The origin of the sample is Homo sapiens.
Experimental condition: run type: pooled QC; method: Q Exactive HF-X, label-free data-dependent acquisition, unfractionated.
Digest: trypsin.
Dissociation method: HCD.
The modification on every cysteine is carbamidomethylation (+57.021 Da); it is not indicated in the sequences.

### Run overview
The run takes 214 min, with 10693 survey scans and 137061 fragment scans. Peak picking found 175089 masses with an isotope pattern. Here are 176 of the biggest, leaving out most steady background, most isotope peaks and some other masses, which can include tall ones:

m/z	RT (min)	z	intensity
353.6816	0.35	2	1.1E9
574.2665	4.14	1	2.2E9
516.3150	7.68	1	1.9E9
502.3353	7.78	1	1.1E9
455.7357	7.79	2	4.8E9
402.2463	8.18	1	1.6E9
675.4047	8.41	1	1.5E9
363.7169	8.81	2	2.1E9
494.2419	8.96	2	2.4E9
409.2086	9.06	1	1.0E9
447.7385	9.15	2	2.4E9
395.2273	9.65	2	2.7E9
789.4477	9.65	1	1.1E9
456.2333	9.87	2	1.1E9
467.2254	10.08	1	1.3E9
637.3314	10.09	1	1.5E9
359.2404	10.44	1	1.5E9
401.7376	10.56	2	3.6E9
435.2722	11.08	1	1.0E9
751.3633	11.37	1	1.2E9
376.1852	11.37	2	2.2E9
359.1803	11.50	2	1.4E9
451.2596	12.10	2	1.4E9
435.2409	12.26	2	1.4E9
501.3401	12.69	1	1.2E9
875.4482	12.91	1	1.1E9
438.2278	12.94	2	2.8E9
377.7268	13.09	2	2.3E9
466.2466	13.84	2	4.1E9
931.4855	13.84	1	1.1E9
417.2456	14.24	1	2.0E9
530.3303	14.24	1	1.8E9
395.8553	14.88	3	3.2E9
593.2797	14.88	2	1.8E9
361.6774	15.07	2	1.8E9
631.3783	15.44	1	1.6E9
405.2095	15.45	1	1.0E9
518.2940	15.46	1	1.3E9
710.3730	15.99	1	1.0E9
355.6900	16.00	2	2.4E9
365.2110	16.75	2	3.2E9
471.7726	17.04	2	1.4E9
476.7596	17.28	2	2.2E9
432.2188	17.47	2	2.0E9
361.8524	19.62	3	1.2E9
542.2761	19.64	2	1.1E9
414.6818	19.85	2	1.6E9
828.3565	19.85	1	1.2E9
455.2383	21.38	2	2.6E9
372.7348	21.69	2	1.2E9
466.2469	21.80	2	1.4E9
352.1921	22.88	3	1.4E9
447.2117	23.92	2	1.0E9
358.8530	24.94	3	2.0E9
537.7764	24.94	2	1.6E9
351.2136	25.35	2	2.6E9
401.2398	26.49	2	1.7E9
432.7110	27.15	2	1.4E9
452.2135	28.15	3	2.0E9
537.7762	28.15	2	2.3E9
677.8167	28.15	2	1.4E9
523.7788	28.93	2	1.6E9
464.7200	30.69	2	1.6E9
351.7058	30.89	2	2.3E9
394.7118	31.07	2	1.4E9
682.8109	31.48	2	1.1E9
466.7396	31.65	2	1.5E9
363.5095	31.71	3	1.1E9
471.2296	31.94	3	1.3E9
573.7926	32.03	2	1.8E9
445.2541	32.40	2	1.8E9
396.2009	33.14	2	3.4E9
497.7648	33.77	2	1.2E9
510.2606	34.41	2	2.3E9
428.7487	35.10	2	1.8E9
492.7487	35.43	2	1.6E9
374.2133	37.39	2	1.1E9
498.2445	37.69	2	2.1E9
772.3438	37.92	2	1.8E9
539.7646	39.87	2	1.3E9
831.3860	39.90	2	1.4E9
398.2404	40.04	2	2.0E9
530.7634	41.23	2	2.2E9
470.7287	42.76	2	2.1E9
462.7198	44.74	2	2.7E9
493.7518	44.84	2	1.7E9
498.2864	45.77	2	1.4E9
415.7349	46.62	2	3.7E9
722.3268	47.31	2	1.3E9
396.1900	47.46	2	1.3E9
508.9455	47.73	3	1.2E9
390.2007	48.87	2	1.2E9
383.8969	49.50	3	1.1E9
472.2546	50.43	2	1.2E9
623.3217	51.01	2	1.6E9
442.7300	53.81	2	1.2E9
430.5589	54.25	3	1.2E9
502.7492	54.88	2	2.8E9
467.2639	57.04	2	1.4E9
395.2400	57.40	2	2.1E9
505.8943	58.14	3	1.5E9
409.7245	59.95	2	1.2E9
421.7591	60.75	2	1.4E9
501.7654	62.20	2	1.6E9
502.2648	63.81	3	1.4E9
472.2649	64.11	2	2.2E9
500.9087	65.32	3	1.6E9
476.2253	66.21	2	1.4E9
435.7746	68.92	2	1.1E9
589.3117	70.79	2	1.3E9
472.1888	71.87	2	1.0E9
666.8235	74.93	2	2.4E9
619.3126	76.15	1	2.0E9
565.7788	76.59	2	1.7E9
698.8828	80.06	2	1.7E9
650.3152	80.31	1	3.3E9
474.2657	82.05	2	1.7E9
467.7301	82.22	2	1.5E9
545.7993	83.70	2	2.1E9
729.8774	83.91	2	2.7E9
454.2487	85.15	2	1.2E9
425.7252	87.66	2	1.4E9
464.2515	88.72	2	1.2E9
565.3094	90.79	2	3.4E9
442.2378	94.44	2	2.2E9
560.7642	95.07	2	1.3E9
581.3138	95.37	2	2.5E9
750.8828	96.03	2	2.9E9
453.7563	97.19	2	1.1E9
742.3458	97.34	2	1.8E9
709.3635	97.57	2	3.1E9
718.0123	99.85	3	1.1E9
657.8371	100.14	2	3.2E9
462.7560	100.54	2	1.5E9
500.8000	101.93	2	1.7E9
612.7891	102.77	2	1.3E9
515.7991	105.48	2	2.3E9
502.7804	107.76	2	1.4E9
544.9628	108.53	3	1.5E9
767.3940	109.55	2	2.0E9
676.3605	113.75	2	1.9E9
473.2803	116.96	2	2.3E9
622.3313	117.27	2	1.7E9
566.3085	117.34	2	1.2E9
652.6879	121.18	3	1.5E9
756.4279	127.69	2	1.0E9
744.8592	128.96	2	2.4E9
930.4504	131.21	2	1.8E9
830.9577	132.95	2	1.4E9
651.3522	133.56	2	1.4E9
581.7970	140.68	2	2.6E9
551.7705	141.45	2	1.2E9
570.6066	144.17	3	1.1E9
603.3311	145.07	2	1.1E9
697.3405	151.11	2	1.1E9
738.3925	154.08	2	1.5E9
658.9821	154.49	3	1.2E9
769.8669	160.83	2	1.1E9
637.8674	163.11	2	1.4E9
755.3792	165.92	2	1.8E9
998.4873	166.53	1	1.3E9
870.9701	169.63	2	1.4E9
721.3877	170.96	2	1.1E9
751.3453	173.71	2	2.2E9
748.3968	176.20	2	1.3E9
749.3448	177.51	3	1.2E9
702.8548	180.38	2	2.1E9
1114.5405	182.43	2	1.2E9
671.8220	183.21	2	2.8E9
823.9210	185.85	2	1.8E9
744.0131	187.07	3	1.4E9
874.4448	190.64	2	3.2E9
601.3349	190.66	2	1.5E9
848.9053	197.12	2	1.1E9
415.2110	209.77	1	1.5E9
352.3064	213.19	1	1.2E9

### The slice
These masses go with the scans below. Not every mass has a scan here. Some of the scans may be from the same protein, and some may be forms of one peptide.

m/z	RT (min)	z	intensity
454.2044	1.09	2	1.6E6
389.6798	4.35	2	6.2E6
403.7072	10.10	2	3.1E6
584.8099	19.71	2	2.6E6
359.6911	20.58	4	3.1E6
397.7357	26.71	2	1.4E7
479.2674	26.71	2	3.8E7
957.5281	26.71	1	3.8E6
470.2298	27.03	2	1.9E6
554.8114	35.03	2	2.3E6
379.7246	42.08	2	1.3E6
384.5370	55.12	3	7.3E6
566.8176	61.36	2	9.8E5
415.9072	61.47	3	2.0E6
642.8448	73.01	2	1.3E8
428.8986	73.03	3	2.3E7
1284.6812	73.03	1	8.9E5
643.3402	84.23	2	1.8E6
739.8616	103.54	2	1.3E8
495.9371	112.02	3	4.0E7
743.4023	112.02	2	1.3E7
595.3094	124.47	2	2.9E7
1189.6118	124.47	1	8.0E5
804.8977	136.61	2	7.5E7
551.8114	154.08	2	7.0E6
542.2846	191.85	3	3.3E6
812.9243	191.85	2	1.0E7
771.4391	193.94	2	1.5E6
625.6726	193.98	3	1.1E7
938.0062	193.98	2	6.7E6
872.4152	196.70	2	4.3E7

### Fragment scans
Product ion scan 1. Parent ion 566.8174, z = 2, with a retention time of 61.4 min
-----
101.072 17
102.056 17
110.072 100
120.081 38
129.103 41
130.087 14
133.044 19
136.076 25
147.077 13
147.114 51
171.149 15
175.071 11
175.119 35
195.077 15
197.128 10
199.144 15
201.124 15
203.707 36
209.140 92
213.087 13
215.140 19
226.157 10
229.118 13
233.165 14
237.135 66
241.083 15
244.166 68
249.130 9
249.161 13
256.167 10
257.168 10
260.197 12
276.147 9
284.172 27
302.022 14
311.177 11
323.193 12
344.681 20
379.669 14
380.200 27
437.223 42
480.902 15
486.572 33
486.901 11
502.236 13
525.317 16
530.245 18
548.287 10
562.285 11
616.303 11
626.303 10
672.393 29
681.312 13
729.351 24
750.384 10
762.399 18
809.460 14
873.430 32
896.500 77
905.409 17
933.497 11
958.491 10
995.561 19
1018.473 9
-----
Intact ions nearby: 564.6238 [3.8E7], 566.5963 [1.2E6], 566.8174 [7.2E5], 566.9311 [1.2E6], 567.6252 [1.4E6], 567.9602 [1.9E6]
Assignments: immonium H (110.072) | y1-H2O (129.103) | y1-NH3 (130.087) | y1 (147.114) | a2 (209.140) | b2 (237.135) | y2 (260.197) | b6^2 (344.681) | b7^2 (380.200) | b8^2 (437.223) | y6 (672.393) | y7 (809.460) | b8 (873.430) | y8 (896.500) | y9 (995.561)
Peptide: HVSHLNANIK (secure)
Source protein: NADH dehydrogenase [ubiquinone] 1 alpha subcomplex subunit 9, mitochondrial (NDUFA9, Q16795)

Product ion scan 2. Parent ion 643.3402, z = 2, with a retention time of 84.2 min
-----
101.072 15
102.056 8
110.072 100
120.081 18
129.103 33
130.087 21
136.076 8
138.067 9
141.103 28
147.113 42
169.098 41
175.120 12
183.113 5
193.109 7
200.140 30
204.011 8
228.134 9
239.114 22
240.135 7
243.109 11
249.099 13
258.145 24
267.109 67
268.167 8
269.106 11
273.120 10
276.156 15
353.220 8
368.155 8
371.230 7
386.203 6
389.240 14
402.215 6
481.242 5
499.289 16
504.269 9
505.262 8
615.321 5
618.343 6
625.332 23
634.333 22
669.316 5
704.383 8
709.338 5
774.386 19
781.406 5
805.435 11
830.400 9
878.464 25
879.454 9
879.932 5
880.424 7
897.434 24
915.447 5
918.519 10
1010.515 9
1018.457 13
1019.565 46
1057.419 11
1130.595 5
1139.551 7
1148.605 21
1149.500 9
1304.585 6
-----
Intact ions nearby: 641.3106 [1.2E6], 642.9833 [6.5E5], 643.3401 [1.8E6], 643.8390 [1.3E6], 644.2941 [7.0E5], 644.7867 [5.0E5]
Assignments: immonium E (102.056) | immonium H (110.072) | y1-H2O (129.103) | y1-NH3 (130.087) | y1 (147.113) | a2 (239.114) | b2-H2O (249.099) | y2-H2O (258.145) | b2 (267.109) | y2 (276.156) | b3 (368.155) | y3-H2O (371.230) | y3 (389.240) | b4 (481.242) | y4 (504.269) | precursor-H2O^2 (634.333) | b6 (669.316) | y6 (704.383) | y7 (805.435) | b8 (897.434) | y8 (918.519) | b9 (1010.515) | y9 (1019.565) | y10-H2O (1130.595) | b10 (1139.551) | y10 (1148.605)
Peptide: HETLTSLN[Deamidated]LEK (probable)
Source protein: Protein FAM162A (FAM162A, Q96A26)

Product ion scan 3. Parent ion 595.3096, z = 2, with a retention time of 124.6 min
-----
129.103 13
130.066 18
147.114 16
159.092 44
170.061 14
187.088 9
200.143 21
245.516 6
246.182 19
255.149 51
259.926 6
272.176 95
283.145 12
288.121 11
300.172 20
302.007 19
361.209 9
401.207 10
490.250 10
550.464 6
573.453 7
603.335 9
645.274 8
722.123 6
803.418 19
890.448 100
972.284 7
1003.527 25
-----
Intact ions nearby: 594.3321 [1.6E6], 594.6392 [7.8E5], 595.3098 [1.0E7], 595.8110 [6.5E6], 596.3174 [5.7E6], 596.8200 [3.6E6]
Assignments: y1-H2O (129.103) | y1 (147.114) | immonium W (159.092) | y2 (246.182) | a2 (272.176) | internal SAE (288.121) | b2 (300.172) | y3 (361.209) | internal LSAE (401.207) | y4 (490.250) | y5 (603.335) | y7 (803.418) | y8 (890.448) | y9 (1003.527)
Peptide: WLSAEIEDVK (secure)
Source protein: NADH dehydrogenase [ubiquinone] 1 alpha subcomplex subunit 9, mitochondrial (NDUFA9, Q16795)

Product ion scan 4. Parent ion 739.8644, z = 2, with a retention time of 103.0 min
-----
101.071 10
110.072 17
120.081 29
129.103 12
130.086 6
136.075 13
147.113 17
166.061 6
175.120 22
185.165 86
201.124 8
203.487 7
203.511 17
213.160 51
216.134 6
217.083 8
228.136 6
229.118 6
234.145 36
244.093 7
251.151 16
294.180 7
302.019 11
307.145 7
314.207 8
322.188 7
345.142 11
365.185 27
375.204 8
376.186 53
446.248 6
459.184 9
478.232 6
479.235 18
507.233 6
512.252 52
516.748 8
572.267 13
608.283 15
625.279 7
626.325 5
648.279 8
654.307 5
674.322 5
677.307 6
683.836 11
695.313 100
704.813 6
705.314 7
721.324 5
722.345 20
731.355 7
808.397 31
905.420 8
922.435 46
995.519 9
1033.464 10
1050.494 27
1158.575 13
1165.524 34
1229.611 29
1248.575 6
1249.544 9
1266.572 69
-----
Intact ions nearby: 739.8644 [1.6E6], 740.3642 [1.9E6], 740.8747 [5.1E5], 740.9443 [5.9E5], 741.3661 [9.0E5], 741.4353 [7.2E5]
Assignments: immonium Q (101.071) | y1 (175.120) | a2 (185.165) | internal VT (201.124) | b2 (213.160) | internal TD (217.083) | internal NI (228.136) | internal DQ (244.093) | b3 (314.207) | internal TDQ (345.142) | internal TDQN (459.184) | y3 (479.235) | y8-H2O^2 (516.748) | y4 (608.283) | y10-NH3^2 (625.279) | b6-NH3 (654.307) | y11-H2O^2 (674.322) | y5-H2O (677.307) | y5 (695.313) | precursor-NH3^2 (731.355) | y6 (808.397) | y7-NH3 (905.420) | y7 (922.435) | y8-NH3 (1033.464) | y8 (1050.494) | y9 (1165.524) | y10-H2O (1248.575) | y10-NH3 (1249.544) | y10 (1266.572)
Peptide: LVTDQNISENW[Trp->Kynurenin]R (probable)
Source protein: Low molecular weight phosphotyrosine protein phosphatase (ACP1, P24666)

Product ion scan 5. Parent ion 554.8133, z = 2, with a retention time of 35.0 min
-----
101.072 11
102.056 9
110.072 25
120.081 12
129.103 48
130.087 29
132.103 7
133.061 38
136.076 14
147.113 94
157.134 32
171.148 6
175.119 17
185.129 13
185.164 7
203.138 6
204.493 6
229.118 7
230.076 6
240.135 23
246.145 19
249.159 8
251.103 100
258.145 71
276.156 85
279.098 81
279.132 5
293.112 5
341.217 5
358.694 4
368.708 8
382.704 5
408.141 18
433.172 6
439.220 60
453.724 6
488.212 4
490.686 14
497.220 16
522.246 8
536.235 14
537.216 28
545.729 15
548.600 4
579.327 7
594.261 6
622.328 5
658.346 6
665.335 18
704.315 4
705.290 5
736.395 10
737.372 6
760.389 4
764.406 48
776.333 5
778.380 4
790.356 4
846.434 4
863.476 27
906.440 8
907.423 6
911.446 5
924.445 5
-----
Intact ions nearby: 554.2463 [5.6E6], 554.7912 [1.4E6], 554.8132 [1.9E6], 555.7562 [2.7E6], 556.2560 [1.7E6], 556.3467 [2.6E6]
Assignments: immonium Q (101.072) | immonium H (110.072) | y1 (133.061) | a2 (171.148) | y2-NH3 (229.118) | y2 (246.145) | b5^2 (276.156) | b7^2 (382.704) | b6 (665.335) | b7 (764.406) | b8 (863.476)
Peptide: VVQHSNVVIN (probable)
Source protein: NADH dehydrogenase [ubiquinone] 1 alpha subcomplex subunit 9, mitochondrial (NDUFA9, Q16795)

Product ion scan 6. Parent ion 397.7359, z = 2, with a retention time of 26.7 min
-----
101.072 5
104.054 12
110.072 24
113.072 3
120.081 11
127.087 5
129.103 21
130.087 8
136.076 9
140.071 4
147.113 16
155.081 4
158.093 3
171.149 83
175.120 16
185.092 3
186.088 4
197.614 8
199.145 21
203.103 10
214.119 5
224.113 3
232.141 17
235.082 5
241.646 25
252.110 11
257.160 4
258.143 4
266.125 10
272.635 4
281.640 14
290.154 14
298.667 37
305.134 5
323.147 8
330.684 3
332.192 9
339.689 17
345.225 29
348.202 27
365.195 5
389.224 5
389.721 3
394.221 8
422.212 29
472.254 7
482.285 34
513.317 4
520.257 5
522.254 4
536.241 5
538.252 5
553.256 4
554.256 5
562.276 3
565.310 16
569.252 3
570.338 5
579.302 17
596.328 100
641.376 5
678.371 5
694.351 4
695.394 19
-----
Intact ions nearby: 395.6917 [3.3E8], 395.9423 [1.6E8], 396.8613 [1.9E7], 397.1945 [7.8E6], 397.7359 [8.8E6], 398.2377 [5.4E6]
Assignments: immonium H (110.072) | y1-NH3 (158.093) | a2 (171.149) | y1 (175.120) | b2 (199.145) | internal VN (214.119) | internal NH-CO (224.113) | y2 (232.141) | y4^2 (241.646) | internal NH (252.110) | y5-NH3^2 (290.154) | y5^2 (298.667) | y6-NH3^2 (339.689) | y3 (345.225) | y6^2 (348.202) | internal NHL (365.195) | precursor-NH3^2 (389.224) | internal NHLG (422.212) | y4 (482.285) | y5-NH3 (579.302) | y5 (596.328) | y6-NH3 (678.371) | y6 (695.394)
Peptide: VVNHLGR (secure)
Source protein: NADH dehydrogenase [ubiquinone] 1 alpha subcomplex subunit 9, mitochondrial (NDUFA9, Q16795)

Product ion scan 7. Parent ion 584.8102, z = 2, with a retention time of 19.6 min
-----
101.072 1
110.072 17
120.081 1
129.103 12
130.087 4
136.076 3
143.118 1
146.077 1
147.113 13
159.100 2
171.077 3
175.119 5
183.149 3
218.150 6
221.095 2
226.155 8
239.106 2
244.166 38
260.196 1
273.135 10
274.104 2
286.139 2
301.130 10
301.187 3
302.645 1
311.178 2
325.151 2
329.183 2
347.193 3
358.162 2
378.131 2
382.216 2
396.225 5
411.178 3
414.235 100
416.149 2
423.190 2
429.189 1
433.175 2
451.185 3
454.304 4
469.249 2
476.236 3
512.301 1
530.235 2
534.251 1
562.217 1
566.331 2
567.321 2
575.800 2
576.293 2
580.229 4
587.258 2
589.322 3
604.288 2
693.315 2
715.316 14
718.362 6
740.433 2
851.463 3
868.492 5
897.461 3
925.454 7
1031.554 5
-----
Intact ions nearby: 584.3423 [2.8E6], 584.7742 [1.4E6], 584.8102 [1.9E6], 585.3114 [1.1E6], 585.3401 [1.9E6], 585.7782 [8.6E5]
Assignments: immonium Q (101.072) | immonium H (110.072) | y1-H2O (129.103) | y1-NH3 (130.087) | immonium Y (136.076) | y1 (147.113) | y2-H2O (226.155) | y2 (244.166) | a2 (273.135) | b2 (301.130) | b6^2 (358.162) | internal GQPL (396.225) | b3-H2O (411.178) | b3 (429.189) | y4 (454.304) | b4 (530.235) | precursor-H2O^2 (575.800) | precursor-NH3^2 (576.293) | b5 (587.258) | b6 (715.316) | y7 (740.433) | y8-NH3 (851.463) | y8 (868.492) | a8 (897.461) | b8 (925.454) | y9 (1031.554)
Peptide: HYQTGQPLPK (secure)
Source protein: Mitochondrial intermediate peptidase (MIPEP, Q99797)

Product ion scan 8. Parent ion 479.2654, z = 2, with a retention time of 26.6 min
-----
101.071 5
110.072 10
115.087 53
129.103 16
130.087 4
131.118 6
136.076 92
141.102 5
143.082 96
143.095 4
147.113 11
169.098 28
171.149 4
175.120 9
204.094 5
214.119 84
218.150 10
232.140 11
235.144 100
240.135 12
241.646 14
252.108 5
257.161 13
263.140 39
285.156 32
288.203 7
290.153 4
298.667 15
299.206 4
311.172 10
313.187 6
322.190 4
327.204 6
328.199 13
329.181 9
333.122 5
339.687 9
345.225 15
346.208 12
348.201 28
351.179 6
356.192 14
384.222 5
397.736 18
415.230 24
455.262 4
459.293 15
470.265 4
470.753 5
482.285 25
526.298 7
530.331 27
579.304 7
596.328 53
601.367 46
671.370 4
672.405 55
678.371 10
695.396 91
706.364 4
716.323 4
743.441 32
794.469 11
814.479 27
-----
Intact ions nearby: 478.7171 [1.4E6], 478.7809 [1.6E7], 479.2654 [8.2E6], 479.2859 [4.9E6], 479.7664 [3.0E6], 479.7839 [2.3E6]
Against scan 6, this peptide measures about 163.06 Da heavier. The two peak together, so the shorter may have broken off the longer in the ion source. Shared peaks include that scan's y2, y3, y4, y4^2, y5, y5^2, y6 and y6^2.
Assignments: immonium H (110.072) | immonium Y (136.076) | y1 (175.120) | internal VN (214.119) | y2 (232.140) | a2 (235.144) | y4^2 (241.646) | internal NH (252.108) | b2 (263.140) | y5-NH3^2 (290.153) | y5^2 (298.667) | internal VVN (313.187) | y3-NH3 (328.199) | y6-NH3^2 (339.687) | y3 (345.225) | y6^2 (348.201) | internal VNH (351.179) | y7^2 (397.736) | precursor-H2O^2 (470.265) | precursor-NH3^2 (470.753) | y4 (482.285) | y5-NH3 (579.304) | y5 (596.328) | y6-NH3 (678.371) | y6 (695.396) | y7 (794.469)
Peptide: YVVNHLGR (secure)
Source protein: NADH dehydrogenase [ubiquinone] 1 alpha subcomplex subunit 9, mitochondrial (NDUFA9, Q16795)

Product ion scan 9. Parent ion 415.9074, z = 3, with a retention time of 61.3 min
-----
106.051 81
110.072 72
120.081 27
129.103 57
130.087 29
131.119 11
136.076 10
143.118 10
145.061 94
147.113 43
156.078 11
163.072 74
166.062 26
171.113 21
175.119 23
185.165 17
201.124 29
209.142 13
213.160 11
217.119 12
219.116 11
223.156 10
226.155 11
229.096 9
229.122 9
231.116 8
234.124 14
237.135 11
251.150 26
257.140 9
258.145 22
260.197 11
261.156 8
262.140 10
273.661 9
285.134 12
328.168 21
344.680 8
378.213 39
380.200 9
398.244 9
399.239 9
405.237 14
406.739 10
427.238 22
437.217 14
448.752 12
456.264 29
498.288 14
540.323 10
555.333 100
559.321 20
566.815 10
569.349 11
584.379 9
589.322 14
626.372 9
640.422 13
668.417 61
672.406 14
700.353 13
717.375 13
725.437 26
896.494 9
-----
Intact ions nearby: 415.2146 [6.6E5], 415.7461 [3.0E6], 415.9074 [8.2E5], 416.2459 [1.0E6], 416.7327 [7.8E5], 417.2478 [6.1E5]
Relative to scan 1, this peptide measures about 113.08 Da heavier. Recurring here: that scan's y1, y2, y6 and y8.
Assignments: immonium H (110.072) | y1-H2O (129.103) | y1-NH3 (130.087) | y1 (147.113) | a2 (223.156) | b2 (251.150) | y2 (260.197) | y10^3 (378.213) | y7^2 (405.237) | y8^2 (448.752) | y9^2 (498.288) | y5 (559.321) | y10^2 (566.815) | y6 (672.406) | y8 (896.494)
Peptide: IHVSHLNANIK (secure)
Source protein: NADH dehydrogenase [ubiquinone] 1 alpha subcomplex subunit 9, mitochondrial (NDUFA9, Q16795)

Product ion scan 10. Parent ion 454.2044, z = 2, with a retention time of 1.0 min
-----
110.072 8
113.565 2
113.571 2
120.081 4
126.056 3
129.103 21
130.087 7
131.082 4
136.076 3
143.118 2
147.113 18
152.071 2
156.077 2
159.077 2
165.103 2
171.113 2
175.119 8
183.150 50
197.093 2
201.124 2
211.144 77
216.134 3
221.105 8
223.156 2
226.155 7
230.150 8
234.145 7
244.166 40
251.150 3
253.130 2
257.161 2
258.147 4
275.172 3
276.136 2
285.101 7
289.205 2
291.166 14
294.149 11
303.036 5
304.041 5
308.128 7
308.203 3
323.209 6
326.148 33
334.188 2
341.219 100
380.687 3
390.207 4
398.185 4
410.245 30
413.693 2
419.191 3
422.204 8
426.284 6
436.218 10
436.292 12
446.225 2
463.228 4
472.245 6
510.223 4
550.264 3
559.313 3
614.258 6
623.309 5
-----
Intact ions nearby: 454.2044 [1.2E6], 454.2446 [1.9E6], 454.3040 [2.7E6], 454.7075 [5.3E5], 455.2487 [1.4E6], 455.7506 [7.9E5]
Assignments: immonium H (110.072) | y1-H2O (129.103) | y1-NH3 (130.087) | y1 (147.113) | b2-CH4SO (221.105) | y2-CH4SO (230.150) | y2-H2O (276.136) | b2 (285.101) | y2 (294.149) | b3-CH4SO (334.188) | y6^2 (380.687) | b3 (398.185) | precursor-CH4SO^2 (422.204) | y4-CH4SO (446.225) | y4 (510.223) | b5-CH4SO (550.264) | y5-CH4SO (559.313) | b5 (614.258) | y5 (623.309)
Peptide: M[Oxidation]HITDM[Oxidation]K (probable)
Source protein: NADH dehydrogenase [ubiquinone] 1 alpha subcomplex subunit 9, mitochondrial (NDUFA9, Q16795)

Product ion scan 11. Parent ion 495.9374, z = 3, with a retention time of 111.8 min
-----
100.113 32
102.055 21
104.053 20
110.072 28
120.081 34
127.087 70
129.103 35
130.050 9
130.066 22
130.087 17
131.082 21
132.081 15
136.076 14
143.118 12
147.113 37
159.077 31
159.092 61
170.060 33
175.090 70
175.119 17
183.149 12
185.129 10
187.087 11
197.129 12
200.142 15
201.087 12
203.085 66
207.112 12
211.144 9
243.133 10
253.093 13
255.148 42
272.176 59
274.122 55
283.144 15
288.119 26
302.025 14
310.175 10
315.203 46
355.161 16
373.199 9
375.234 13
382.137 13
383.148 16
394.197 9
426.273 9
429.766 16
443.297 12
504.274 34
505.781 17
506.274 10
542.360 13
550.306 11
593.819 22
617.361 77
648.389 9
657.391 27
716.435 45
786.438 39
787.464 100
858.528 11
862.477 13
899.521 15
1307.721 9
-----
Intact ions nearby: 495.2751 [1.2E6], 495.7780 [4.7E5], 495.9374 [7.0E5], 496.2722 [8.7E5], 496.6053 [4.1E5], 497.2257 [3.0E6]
Against scan 3, this peptide measures about 296.19 Da heavier. Recurring here: scan 3's y1. Shifted by that mass: scan 3's y2 to 542.360 (y5 here), y3 to 657.391 (y6 here), y4 to 786.438 (y7 here), y5 to 899.521 (y8 here).
Assignments: immonium E (102.055) | y1-H2O (129.103) | y1-NH3 (130.087) | y1 (147.113) | immonium W (159.092) | a2 (272.176) | internal SAE (288.119) | y3 (315.203) | y4-NH3 (426.273) | y4 (443.297) | y9-H2O^2 (505.781) | y9-NH3^2 (506.274) | y5 (542.360) | y10^2 (550.306) | y11^2 (593.819) | y6 (657.391) | y7 (786.438) | y8 (899.521)
Peptide: WLSAEIEDVKPAK (secure)
Source protein: NADH dehydrogenase [ubiquinone] 1 alpha subcomplex subunit 9, mitochondrial (NDUFA9, Q16795)
Probably co-isolated: AMAVLESLR, 2+, precursor 495.28. Ions: y1 (175.119) | b2 (203.085) | b3 (274.122) | y3 (375.234) | y4 (504.274) | y5 (617.361) | y6 (716.435) | y7 (787.464)

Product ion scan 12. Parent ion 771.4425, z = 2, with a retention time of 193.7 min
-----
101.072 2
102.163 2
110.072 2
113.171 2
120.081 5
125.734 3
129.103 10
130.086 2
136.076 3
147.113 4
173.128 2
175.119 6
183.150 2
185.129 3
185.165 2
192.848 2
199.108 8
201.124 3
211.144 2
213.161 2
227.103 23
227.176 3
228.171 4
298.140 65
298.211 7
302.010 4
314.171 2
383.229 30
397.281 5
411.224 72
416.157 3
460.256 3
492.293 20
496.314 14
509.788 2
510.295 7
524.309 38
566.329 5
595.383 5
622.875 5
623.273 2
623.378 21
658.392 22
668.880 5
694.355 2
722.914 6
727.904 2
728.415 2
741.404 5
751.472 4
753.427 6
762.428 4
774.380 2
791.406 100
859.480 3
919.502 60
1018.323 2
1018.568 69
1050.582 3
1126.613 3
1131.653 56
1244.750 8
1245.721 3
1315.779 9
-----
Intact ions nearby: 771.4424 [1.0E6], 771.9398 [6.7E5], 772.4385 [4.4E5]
Assignments: immonium F (120.081) | y1 (175.119) | internal AI (185.129) | internal IV-CO (185.165) | a2 (199.108) | internal IV (213.161) | b2 (227.103) | internal II (227.176) | internal VK (228.171) | b3 (298.140) | internal AII (298.211) | internal EAI (314.171) | a4 (383.229) | internal AIIV (397.281) | b4 (411.224) | y8^2 (460.256) | y4 (492.293) | a5 (496.314) | y9^2 (509.788) | b5 (524.309) | y10^2 (566.329) | a6 (595.383) | y11^2 (622.875) | b6 (623.378) | y12^2 (658.392) | y6 (694.355) | y13^2 (722.914) | b7 (751.472) | precursor-H2O^2 (762.428) | y7-NH3 (774.380) | y7 (791.406) | y8 (919.502) | y9 (1018.568) | b10 (1050.582) | y10 (1131.653) | y12 (1315.779)
Peptide: PEAIIVKPSDIFGR (secure)
Source protein: NADH dehydrogenase [ubiquinone] 1 alpha subcomplex subunit 9, mitochondrial (NDUFA9, Q16795)

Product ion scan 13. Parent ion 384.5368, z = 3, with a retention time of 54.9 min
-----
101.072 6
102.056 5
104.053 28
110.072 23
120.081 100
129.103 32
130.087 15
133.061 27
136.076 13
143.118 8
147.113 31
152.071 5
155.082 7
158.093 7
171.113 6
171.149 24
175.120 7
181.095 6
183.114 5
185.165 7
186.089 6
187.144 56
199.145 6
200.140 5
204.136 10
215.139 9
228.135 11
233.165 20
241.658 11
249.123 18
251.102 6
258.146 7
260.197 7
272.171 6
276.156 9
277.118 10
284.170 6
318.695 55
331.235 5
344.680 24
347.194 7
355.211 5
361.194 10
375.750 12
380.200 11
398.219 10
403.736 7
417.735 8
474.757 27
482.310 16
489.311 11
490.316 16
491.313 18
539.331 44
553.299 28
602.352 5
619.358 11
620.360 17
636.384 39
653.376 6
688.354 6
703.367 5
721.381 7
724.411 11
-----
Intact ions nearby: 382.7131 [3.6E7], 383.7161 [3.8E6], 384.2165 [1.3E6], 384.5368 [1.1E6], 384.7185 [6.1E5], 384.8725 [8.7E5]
Assignments: immonium H (110.072) | immonium F (120.081) | y1 (133.061) | y2-H2O (186.089) | a2 (233.165) | b6^2 (361.194) | b3 (398.219) | b7^2 (417.735) | b8^2 (474.757) | b6-H2O (703.367) | b6 (721.381)
Peptide: FIHVSHLNAN (favoured)
Source protein: NADH dehydrogenase [ubiquinone] 1 alpha subcomplex subunit 9, mitochondrial (NDUFA9, Q16795), if the peptide is right

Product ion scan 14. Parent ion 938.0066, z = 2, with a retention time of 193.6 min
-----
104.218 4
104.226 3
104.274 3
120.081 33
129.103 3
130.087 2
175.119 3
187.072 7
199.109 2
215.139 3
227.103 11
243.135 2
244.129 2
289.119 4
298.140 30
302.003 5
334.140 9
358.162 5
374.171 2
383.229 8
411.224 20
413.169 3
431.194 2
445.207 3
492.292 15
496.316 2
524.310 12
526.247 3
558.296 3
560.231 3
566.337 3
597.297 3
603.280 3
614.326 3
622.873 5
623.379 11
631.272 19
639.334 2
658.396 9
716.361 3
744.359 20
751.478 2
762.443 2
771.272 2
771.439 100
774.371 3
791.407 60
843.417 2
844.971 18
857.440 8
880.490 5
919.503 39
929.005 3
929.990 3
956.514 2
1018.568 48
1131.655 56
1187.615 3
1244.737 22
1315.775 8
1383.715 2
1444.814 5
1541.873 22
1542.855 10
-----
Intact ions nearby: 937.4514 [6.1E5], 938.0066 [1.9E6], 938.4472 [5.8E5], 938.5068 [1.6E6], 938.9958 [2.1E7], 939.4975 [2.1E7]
Against scan 12, the neutral mass is about 333.13 Da heavier. The peaks in common include that scan's y7, y8, y9, y10, y10^2, y11^2, y12 and y12^2. Shifted by that mass: scan 12's b2 to 560.231 (b5 here), b3 to 631.272 (b6 here), b4 to 744.359 (b7 here), b5 to 857.440 (b8 here), b6 to 956.514 (b9 here).
Assignments: immonium F (120.081) | y1 (175.119) | b2 (187.072) | internal PE-CO (199.109) | internal PE (227.103) | internal PEA (298.140) | b3 (334.140) | internal FPE (374.171) | internal PEAI (411.224) | b4 (431.194) | internal AFPE (445.207) | y4 (492.292) | internal PEAII (524.310) | b5 (560.231) | y10^2 (566.337) | a6 (603.280) | y11^2 (622.873) | internal PEAIIV (623.379) | b6 (631.272) | y12^2 (658.396) | a7 (716.361) | b7 (744.359) | y14^2 (771.439) | y7-NH3 (774.371) | y7 (791.407) | y15^2 (844.971) | b8 (857.440) | y16^2 (880.490) | y8 (919.503) | precursor-H2O^2 (929.005) | b9 (956.514) | y9 (1018.568) | y10 (1131.655) | y11 (1244.737) | y12 (1315.775) | b13 (1383.715) | y13 (1444.814) | y14 (1541.873)
Peptide: DAFPEAIIVKPSDIFGR (secure)
Source protein: NADH dehydrogenase [ubiquinone] 1 alpha subcomplex subunit 9, mitochondrial (NDUFA9, Q16795)

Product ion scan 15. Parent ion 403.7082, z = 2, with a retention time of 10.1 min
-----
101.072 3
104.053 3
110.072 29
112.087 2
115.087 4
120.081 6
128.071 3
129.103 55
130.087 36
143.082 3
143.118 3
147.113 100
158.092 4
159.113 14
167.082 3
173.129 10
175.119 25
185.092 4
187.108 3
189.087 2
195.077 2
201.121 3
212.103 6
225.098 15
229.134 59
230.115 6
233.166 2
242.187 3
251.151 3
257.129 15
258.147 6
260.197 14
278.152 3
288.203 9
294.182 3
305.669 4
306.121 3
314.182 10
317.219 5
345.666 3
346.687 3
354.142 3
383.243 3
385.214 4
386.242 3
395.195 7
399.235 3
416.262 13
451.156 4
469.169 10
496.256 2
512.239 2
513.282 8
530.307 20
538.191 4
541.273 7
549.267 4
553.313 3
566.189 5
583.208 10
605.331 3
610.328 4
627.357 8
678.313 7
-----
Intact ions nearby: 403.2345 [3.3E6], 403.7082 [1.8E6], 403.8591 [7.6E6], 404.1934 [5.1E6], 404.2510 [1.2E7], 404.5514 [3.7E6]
Assignments: immonium M (104.053) | y1-H2O (129.103) | y1-NH3 (130.087) | y1 (147.113) | b2 (258.147) | y2 (278.152) | precursor-NH3^2 (395.195) | b5-NH3 (512.239) | y5 (549.267) | y6 (678.313)
Peptide: KEEAAMK (probable)
Source protein: Protein FAM162A (FAM162A, Q96A26)

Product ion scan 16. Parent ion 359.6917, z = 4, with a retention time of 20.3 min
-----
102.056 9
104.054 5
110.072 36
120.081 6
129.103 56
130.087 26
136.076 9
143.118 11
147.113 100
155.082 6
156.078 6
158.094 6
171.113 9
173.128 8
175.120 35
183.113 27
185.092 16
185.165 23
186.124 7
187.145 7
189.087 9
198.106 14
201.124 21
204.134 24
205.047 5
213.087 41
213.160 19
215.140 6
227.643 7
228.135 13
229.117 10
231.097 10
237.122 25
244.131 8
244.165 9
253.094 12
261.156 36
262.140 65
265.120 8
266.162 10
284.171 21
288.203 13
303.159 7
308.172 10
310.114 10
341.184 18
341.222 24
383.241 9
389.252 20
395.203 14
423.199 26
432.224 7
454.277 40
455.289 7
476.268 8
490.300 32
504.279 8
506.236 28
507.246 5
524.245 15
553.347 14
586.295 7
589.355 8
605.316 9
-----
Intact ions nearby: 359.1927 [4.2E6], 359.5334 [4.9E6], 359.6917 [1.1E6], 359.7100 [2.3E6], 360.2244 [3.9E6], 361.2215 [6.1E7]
Assignments: immonium E (102.056) | immonium M (104.054) | y1-H2O (129.103) | y1-NH3 (130.087) | y1 (147.113) | a2 (173.128) | b2-H2O (183.113) | b2 (201.124) | y2-NH3 (244.131) | y2 (261.156) | y3 (389.252)
Peptide: TVSLEM[Oxidation]LDAAKNK (uncertain)
Source protein: Protein FAM162A (FAM162A, Q96A26), if the peptide is right

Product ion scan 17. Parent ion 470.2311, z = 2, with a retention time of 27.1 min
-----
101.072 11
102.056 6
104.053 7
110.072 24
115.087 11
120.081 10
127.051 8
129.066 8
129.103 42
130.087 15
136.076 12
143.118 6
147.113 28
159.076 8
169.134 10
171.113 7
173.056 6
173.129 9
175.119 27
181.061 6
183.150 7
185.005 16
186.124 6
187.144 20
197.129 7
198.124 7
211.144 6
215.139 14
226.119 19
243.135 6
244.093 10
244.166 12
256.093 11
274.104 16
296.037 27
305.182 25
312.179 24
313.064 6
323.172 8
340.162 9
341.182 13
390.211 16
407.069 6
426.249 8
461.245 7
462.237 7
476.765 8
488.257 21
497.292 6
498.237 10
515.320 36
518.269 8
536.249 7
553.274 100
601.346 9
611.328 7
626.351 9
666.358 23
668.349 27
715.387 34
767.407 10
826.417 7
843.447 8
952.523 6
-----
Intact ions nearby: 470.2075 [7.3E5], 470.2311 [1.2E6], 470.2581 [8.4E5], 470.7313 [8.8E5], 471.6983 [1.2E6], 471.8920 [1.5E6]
Assignments: immonium Y (136.076) | b2 (173.056) | y1 (175.119) | b3-H2O (256.093) | b3 (274.104) | y3 (390.211) | y4-NH3 (536.249) | y4 (553.274) | y5 (666.358) | y6 (767.407)
Peptide: GDTIYNTR (secure)
Source protein: Elongation factor G, mitochondrial (GFM1, Q96RP9)

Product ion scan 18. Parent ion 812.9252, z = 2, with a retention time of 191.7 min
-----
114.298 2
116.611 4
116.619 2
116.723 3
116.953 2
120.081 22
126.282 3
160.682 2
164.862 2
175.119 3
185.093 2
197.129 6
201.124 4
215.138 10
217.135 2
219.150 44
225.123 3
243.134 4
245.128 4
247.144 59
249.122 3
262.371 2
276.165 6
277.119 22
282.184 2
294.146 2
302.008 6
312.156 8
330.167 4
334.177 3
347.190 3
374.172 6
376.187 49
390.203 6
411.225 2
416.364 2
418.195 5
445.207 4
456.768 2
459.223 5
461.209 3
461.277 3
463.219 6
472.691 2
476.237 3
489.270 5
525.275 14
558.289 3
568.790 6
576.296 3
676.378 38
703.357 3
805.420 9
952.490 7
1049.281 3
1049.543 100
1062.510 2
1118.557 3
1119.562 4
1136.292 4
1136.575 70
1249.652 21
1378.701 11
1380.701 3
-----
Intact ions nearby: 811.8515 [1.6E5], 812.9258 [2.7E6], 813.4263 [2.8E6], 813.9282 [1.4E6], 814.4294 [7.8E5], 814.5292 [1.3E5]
Assignments: immonium F (120.081) | y1 (175.119) | internal SP (185.093) | internal IT-H2O (197.129) | internal IS (201.124) | internal IT (215.138) | internal PF-CO (217.135) | a2 (219.150) | internal EI-H2O (225.123) | internal EI (243.134) | internal PF (245.128) | b2 (247.144) | internal FE-CO (249.122) | y2 (276.165) | internal FE (277.119) | internal EIS-H2O (312.156) | internal EIS (330.167) | internal PFE (374.172) | b3 (376.187) | internal FEI (390.203) | a4 (461.277) | b4 (489.270) | y8^2 (525.275) | b5-H2O (558.289) | y9^2 (568.790) | y5 (676.378) | y6 (805.420) | y7 (952.490) | y8 (1049.543) | y9-H2O (1118.557) | y9 (1136.575) | y10 (1249.652) | y11 (1378.701)
Peptide: VFEISPFEPW[Trp->Kynurenin]ITR (probable)
Source protein: NADH dehydrogenase [ubiquinone] 1 alpha subcomplex subunit 9, mitochondrial (NDUFA9, Q16795)

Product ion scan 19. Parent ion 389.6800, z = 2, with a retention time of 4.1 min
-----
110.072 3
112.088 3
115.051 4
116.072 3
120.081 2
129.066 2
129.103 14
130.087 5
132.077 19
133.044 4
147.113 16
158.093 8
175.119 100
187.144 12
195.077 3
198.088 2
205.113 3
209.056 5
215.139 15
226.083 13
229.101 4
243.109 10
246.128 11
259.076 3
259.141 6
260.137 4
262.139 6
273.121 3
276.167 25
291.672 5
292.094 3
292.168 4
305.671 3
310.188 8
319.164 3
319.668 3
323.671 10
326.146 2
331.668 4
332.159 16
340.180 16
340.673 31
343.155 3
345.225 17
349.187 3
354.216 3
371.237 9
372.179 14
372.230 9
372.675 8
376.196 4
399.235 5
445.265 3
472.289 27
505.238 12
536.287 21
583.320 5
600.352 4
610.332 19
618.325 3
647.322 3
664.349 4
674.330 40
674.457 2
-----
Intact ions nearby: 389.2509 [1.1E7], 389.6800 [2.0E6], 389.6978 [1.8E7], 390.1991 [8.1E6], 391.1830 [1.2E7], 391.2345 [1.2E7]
Assignments: nothing assigned
Peptide: none found

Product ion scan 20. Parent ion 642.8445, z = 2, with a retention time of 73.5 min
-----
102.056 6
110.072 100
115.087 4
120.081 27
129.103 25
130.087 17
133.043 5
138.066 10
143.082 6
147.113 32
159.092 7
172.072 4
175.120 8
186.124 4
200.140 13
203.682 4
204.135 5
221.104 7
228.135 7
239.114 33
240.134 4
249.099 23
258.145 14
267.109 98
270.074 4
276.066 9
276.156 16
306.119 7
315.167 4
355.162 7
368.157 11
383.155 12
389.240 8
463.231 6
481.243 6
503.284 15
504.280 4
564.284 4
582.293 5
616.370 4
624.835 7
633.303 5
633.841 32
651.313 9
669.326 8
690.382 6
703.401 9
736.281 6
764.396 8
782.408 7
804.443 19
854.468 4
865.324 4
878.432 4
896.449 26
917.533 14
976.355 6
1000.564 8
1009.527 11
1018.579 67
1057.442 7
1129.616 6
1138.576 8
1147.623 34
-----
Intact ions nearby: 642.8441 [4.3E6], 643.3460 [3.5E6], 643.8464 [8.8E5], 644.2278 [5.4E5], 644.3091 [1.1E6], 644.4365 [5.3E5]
Relative to scan 2, the neutral mass is about 0.99 Da lighter. The peaks in common include scan 2's b2, b3, b4, b6, y1, y2 and y3. Moved by the same mass: that scan's b8 to 896.449, b9 to 1009.527, b10 to 1138.576, y4 to 503.284, y6 to 703.401.
Assignments: immonium E (102.056) | immonium H (110.072) | y1-H2O (129.103) | y1-NH3 (130.087) | y1 (147.113) | internal LN-CO (200.140) | internal LN (228.135) | a2 (239.114) | b2-H2O (249.099) | y2-H2O (258.145) | b2 (267.109) | y2 (276.156) | internal SLN (315.167) | b3 (368.157) | y3 (389.240) | b4-H2O (463.231) | b4 (481.243) | y4 (503.284) | b5-H2O (564.284) | b5 (582.293) | y5 (616.370) | precursor-H2O^2 (633.841) | b6-H2O (651.313) | b6 (669.326) | y6 (703.401) | b7-H2O (764.396) | b7 (782.408) | y7 (804.443) | b8-H2O (878.432) | b8 (896.449) | y8 (917.533) | y9-H2O (1000.564) | b9 (1009.527) | y9 (1018.579) | y10-H2O (1129.616) | b10 (1138.576) | y10 (1147.623)
Peptide: HETLTSLNLEK (secure)
Source protein: Protein FAM162A (FAM162A, Q96A26)

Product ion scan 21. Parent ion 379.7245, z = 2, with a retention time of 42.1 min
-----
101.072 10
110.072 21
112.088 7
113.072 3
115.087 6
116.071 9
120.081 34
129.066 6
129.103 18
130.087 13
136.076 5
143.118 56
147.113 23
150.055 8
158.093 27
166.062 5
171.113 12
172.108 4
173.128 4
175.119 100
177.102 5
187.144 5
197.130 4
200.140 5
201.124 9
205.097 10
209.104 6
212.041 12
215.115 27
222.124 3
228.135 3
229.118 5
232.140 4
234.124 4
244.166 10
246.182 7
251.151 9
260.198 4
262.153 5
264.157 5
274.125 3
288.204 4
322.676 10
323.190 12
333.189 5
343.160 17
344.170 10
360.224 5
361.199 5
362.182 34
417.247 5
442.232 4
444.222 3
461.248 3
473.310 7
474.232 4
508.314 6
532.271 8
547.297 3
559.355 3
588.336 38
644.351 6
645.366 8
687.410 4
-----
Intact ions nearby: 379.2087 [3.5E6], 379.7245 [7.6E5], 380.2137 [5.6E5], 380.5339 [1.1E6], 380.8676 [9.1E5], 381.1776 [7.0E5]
Assignments: y1-H2O (129.103) | y1-NH3 (130.087) | a2 (143.118) | y1 (147.113) | b2 (171.113) | y2 (246.182) | internal DLN (343.160) | y3 (360.224) | internal VDLN (442.232) | y4 (473.310) | y5 (588.336) | y6 (687.410)
Peptide: AVDLNVK (secure)
Source protein: Mitochondrial intermediate peptidase (MIPEP, Q99797)

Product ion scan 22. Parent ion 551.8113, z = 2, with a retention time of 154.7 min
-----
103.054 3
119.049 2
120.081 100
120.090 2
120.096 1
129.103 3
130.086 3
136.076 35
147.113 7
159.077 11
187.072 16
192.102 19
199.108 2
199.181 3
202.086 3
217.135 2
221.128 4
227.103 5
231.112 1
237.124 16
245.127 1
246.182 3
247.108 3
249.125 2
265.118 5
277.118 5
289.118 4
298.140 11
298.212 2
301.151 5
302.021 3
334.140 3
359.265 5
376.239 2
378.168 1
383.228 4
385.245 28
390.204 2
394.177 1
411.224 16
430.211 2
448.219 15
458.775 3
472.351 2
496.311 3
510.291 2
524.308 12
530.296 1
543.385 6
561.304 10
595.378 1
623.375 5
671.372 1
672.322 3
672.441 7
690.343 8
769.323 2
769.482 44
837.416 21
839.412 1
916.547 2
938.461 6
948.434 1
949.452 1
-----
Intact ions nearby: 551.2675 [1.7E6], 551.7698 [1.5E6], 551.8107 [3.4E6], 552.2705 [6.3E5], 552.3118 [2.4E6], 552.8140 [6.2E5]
Compared with scan 14, the neutral mass is about 772.39 Da lighter. Shared peaks include that scan's b2 and b3. Moved by the same mass: that scan's y8 to 147.113 (y1 here), y9 to 246.182 (y2 here), y10 to 359.265 (y3 here), y11 to 472.351 (y4 here), y12 to 543.385 (y5 here).
Assignments: immonium F (120.081) | y1-H2O (129.103) | y1-NH3 (130.086) | y1 (147.113) | a2 (159.077) | b2 (187.072) | internal PE-CO (199.108) | internal FP-CO (217.135) | internal PE (227.103) | internal FP (245.127) | y2 (246.182) | internal PEA (298.140) | internal AII (298.212) | b3 (334.140) | y3 (359.265) | y7-H2O^2 (376.239) | y7^2 (385.245) | internal PEAI (411.224) | y8^2 (458.775) | y4 (472.351) | internal PEAII (524.308) | y5 (543.385) | internal PEAIIV (623.375) | y7 (769.482) | y8 (916.547)
Peptide: DAFPEAIIVK (secure)
Source protein: NADH dehydrogenase [ubiquinone] 1 alpha subcomplex subunit 9, mitochondrial (NDUFA9, Q16795)

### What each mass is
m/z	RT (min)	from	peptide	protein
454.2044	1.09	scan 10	M[Oxidation]HITDM[Oxidation]K	NDUFA9
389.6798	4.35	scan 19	not assigned	-
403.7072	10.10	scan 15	KEEAAMK	FAM162A
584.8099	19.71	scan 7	HYQTGQPLPK	MIPEP
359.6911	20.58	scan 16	TVSLEM[Oxidation]LDAAKNK (uncertain)	FAM162A, if the peptide is right
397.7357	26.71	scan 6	VVNHLGR	NDUFA9
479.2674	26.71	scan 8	YVVNHLGR	NDUFA9
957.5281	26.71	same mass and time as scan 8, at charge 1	YVVNHLGR	NDUFA9
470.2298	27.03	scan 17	GDTIYNTR	GFM1
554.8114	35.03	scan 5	VVQHSNVVIN	NDUFA9
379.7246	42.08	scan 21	AVDLNVK	MIPEP
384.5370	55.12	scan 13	FIHVSHLNAN (uncertain)	NDUFA9, if the peptide is right
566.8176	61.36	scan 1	HVSHLNANIK	NDUFA9
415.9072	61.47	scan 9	IHVSHLNANIK	NDUFA9
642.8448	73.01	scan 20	HETLTSLNLEK	FAM162A
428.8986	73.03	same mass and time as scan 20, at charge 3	HETLTSLNLEK	FAM162A
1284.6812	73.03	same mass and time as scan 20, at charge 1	HETLTSLNLEK	FAM162A
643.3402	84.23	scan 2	HETLTSLN[Deamidated]LEK	FAM162A
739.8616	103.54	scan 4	LVTDQNISENW[Trp->Kynurenin]R	ACP1
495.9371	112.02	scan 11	WLSAEIEDVKPAK	NDUFA9
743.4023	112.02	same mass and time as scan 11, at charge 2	WLSAEIEDVKPAK	NDUFA9
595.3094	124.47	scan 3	WLSAEIEDVK	NDUFA9
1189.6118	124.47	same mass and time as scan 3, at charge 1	WLSAEIEDVK	NDUFA9
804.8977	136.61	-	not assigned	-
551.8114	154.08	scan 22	DAFPEAIIVK	NDUFA9
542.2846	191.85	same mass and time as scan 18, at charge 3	VFEISPFEPW[Trp->Kynurenin]ITR	NDUFA9
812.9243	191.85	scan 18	VFEISPFEPW[Trp->Kynurenin]ITR	NDUFA9
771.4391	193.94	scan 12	PEAIIVKPSDIFGR	NDUFA9
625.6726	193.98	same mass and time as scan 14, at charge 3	DAFPEAIIVKPSDIFGR	NDUFA9
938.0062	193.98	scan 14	DAFPEAIIVKPSDIFGR	NDUFA9
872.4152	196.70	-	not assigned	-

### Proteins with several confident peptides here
- Scans 1, 3, 5, 6, 8, 9, 10, 11, 12, 14, 18 and 22: 12 peptides of NADH dehydrogenase [ubiquinone] 1 alpha subcomplex subunit 9, mitochondrial (NDUFA9, Q16795). These scans cover residues 68-75, 119-128, 165-175, 193-209, 304-316, 322-328 and 361-373 of its 377 residues. Scan 13 may belong here too.
- Scans 2, 15 and 20: 2 peptides of Protein FAM162A (FAM162A, Q96A26). These scans cover residues 129-139 and 144-150 of its 154 residues. Scan 16 may belong here too.
- Scans 7 and 21: 2 peptides of Mitochondrial intermediate peptidase (MIPEP, Q99797). These scans cover residues 205-211 and 546-555 of its 713 residues.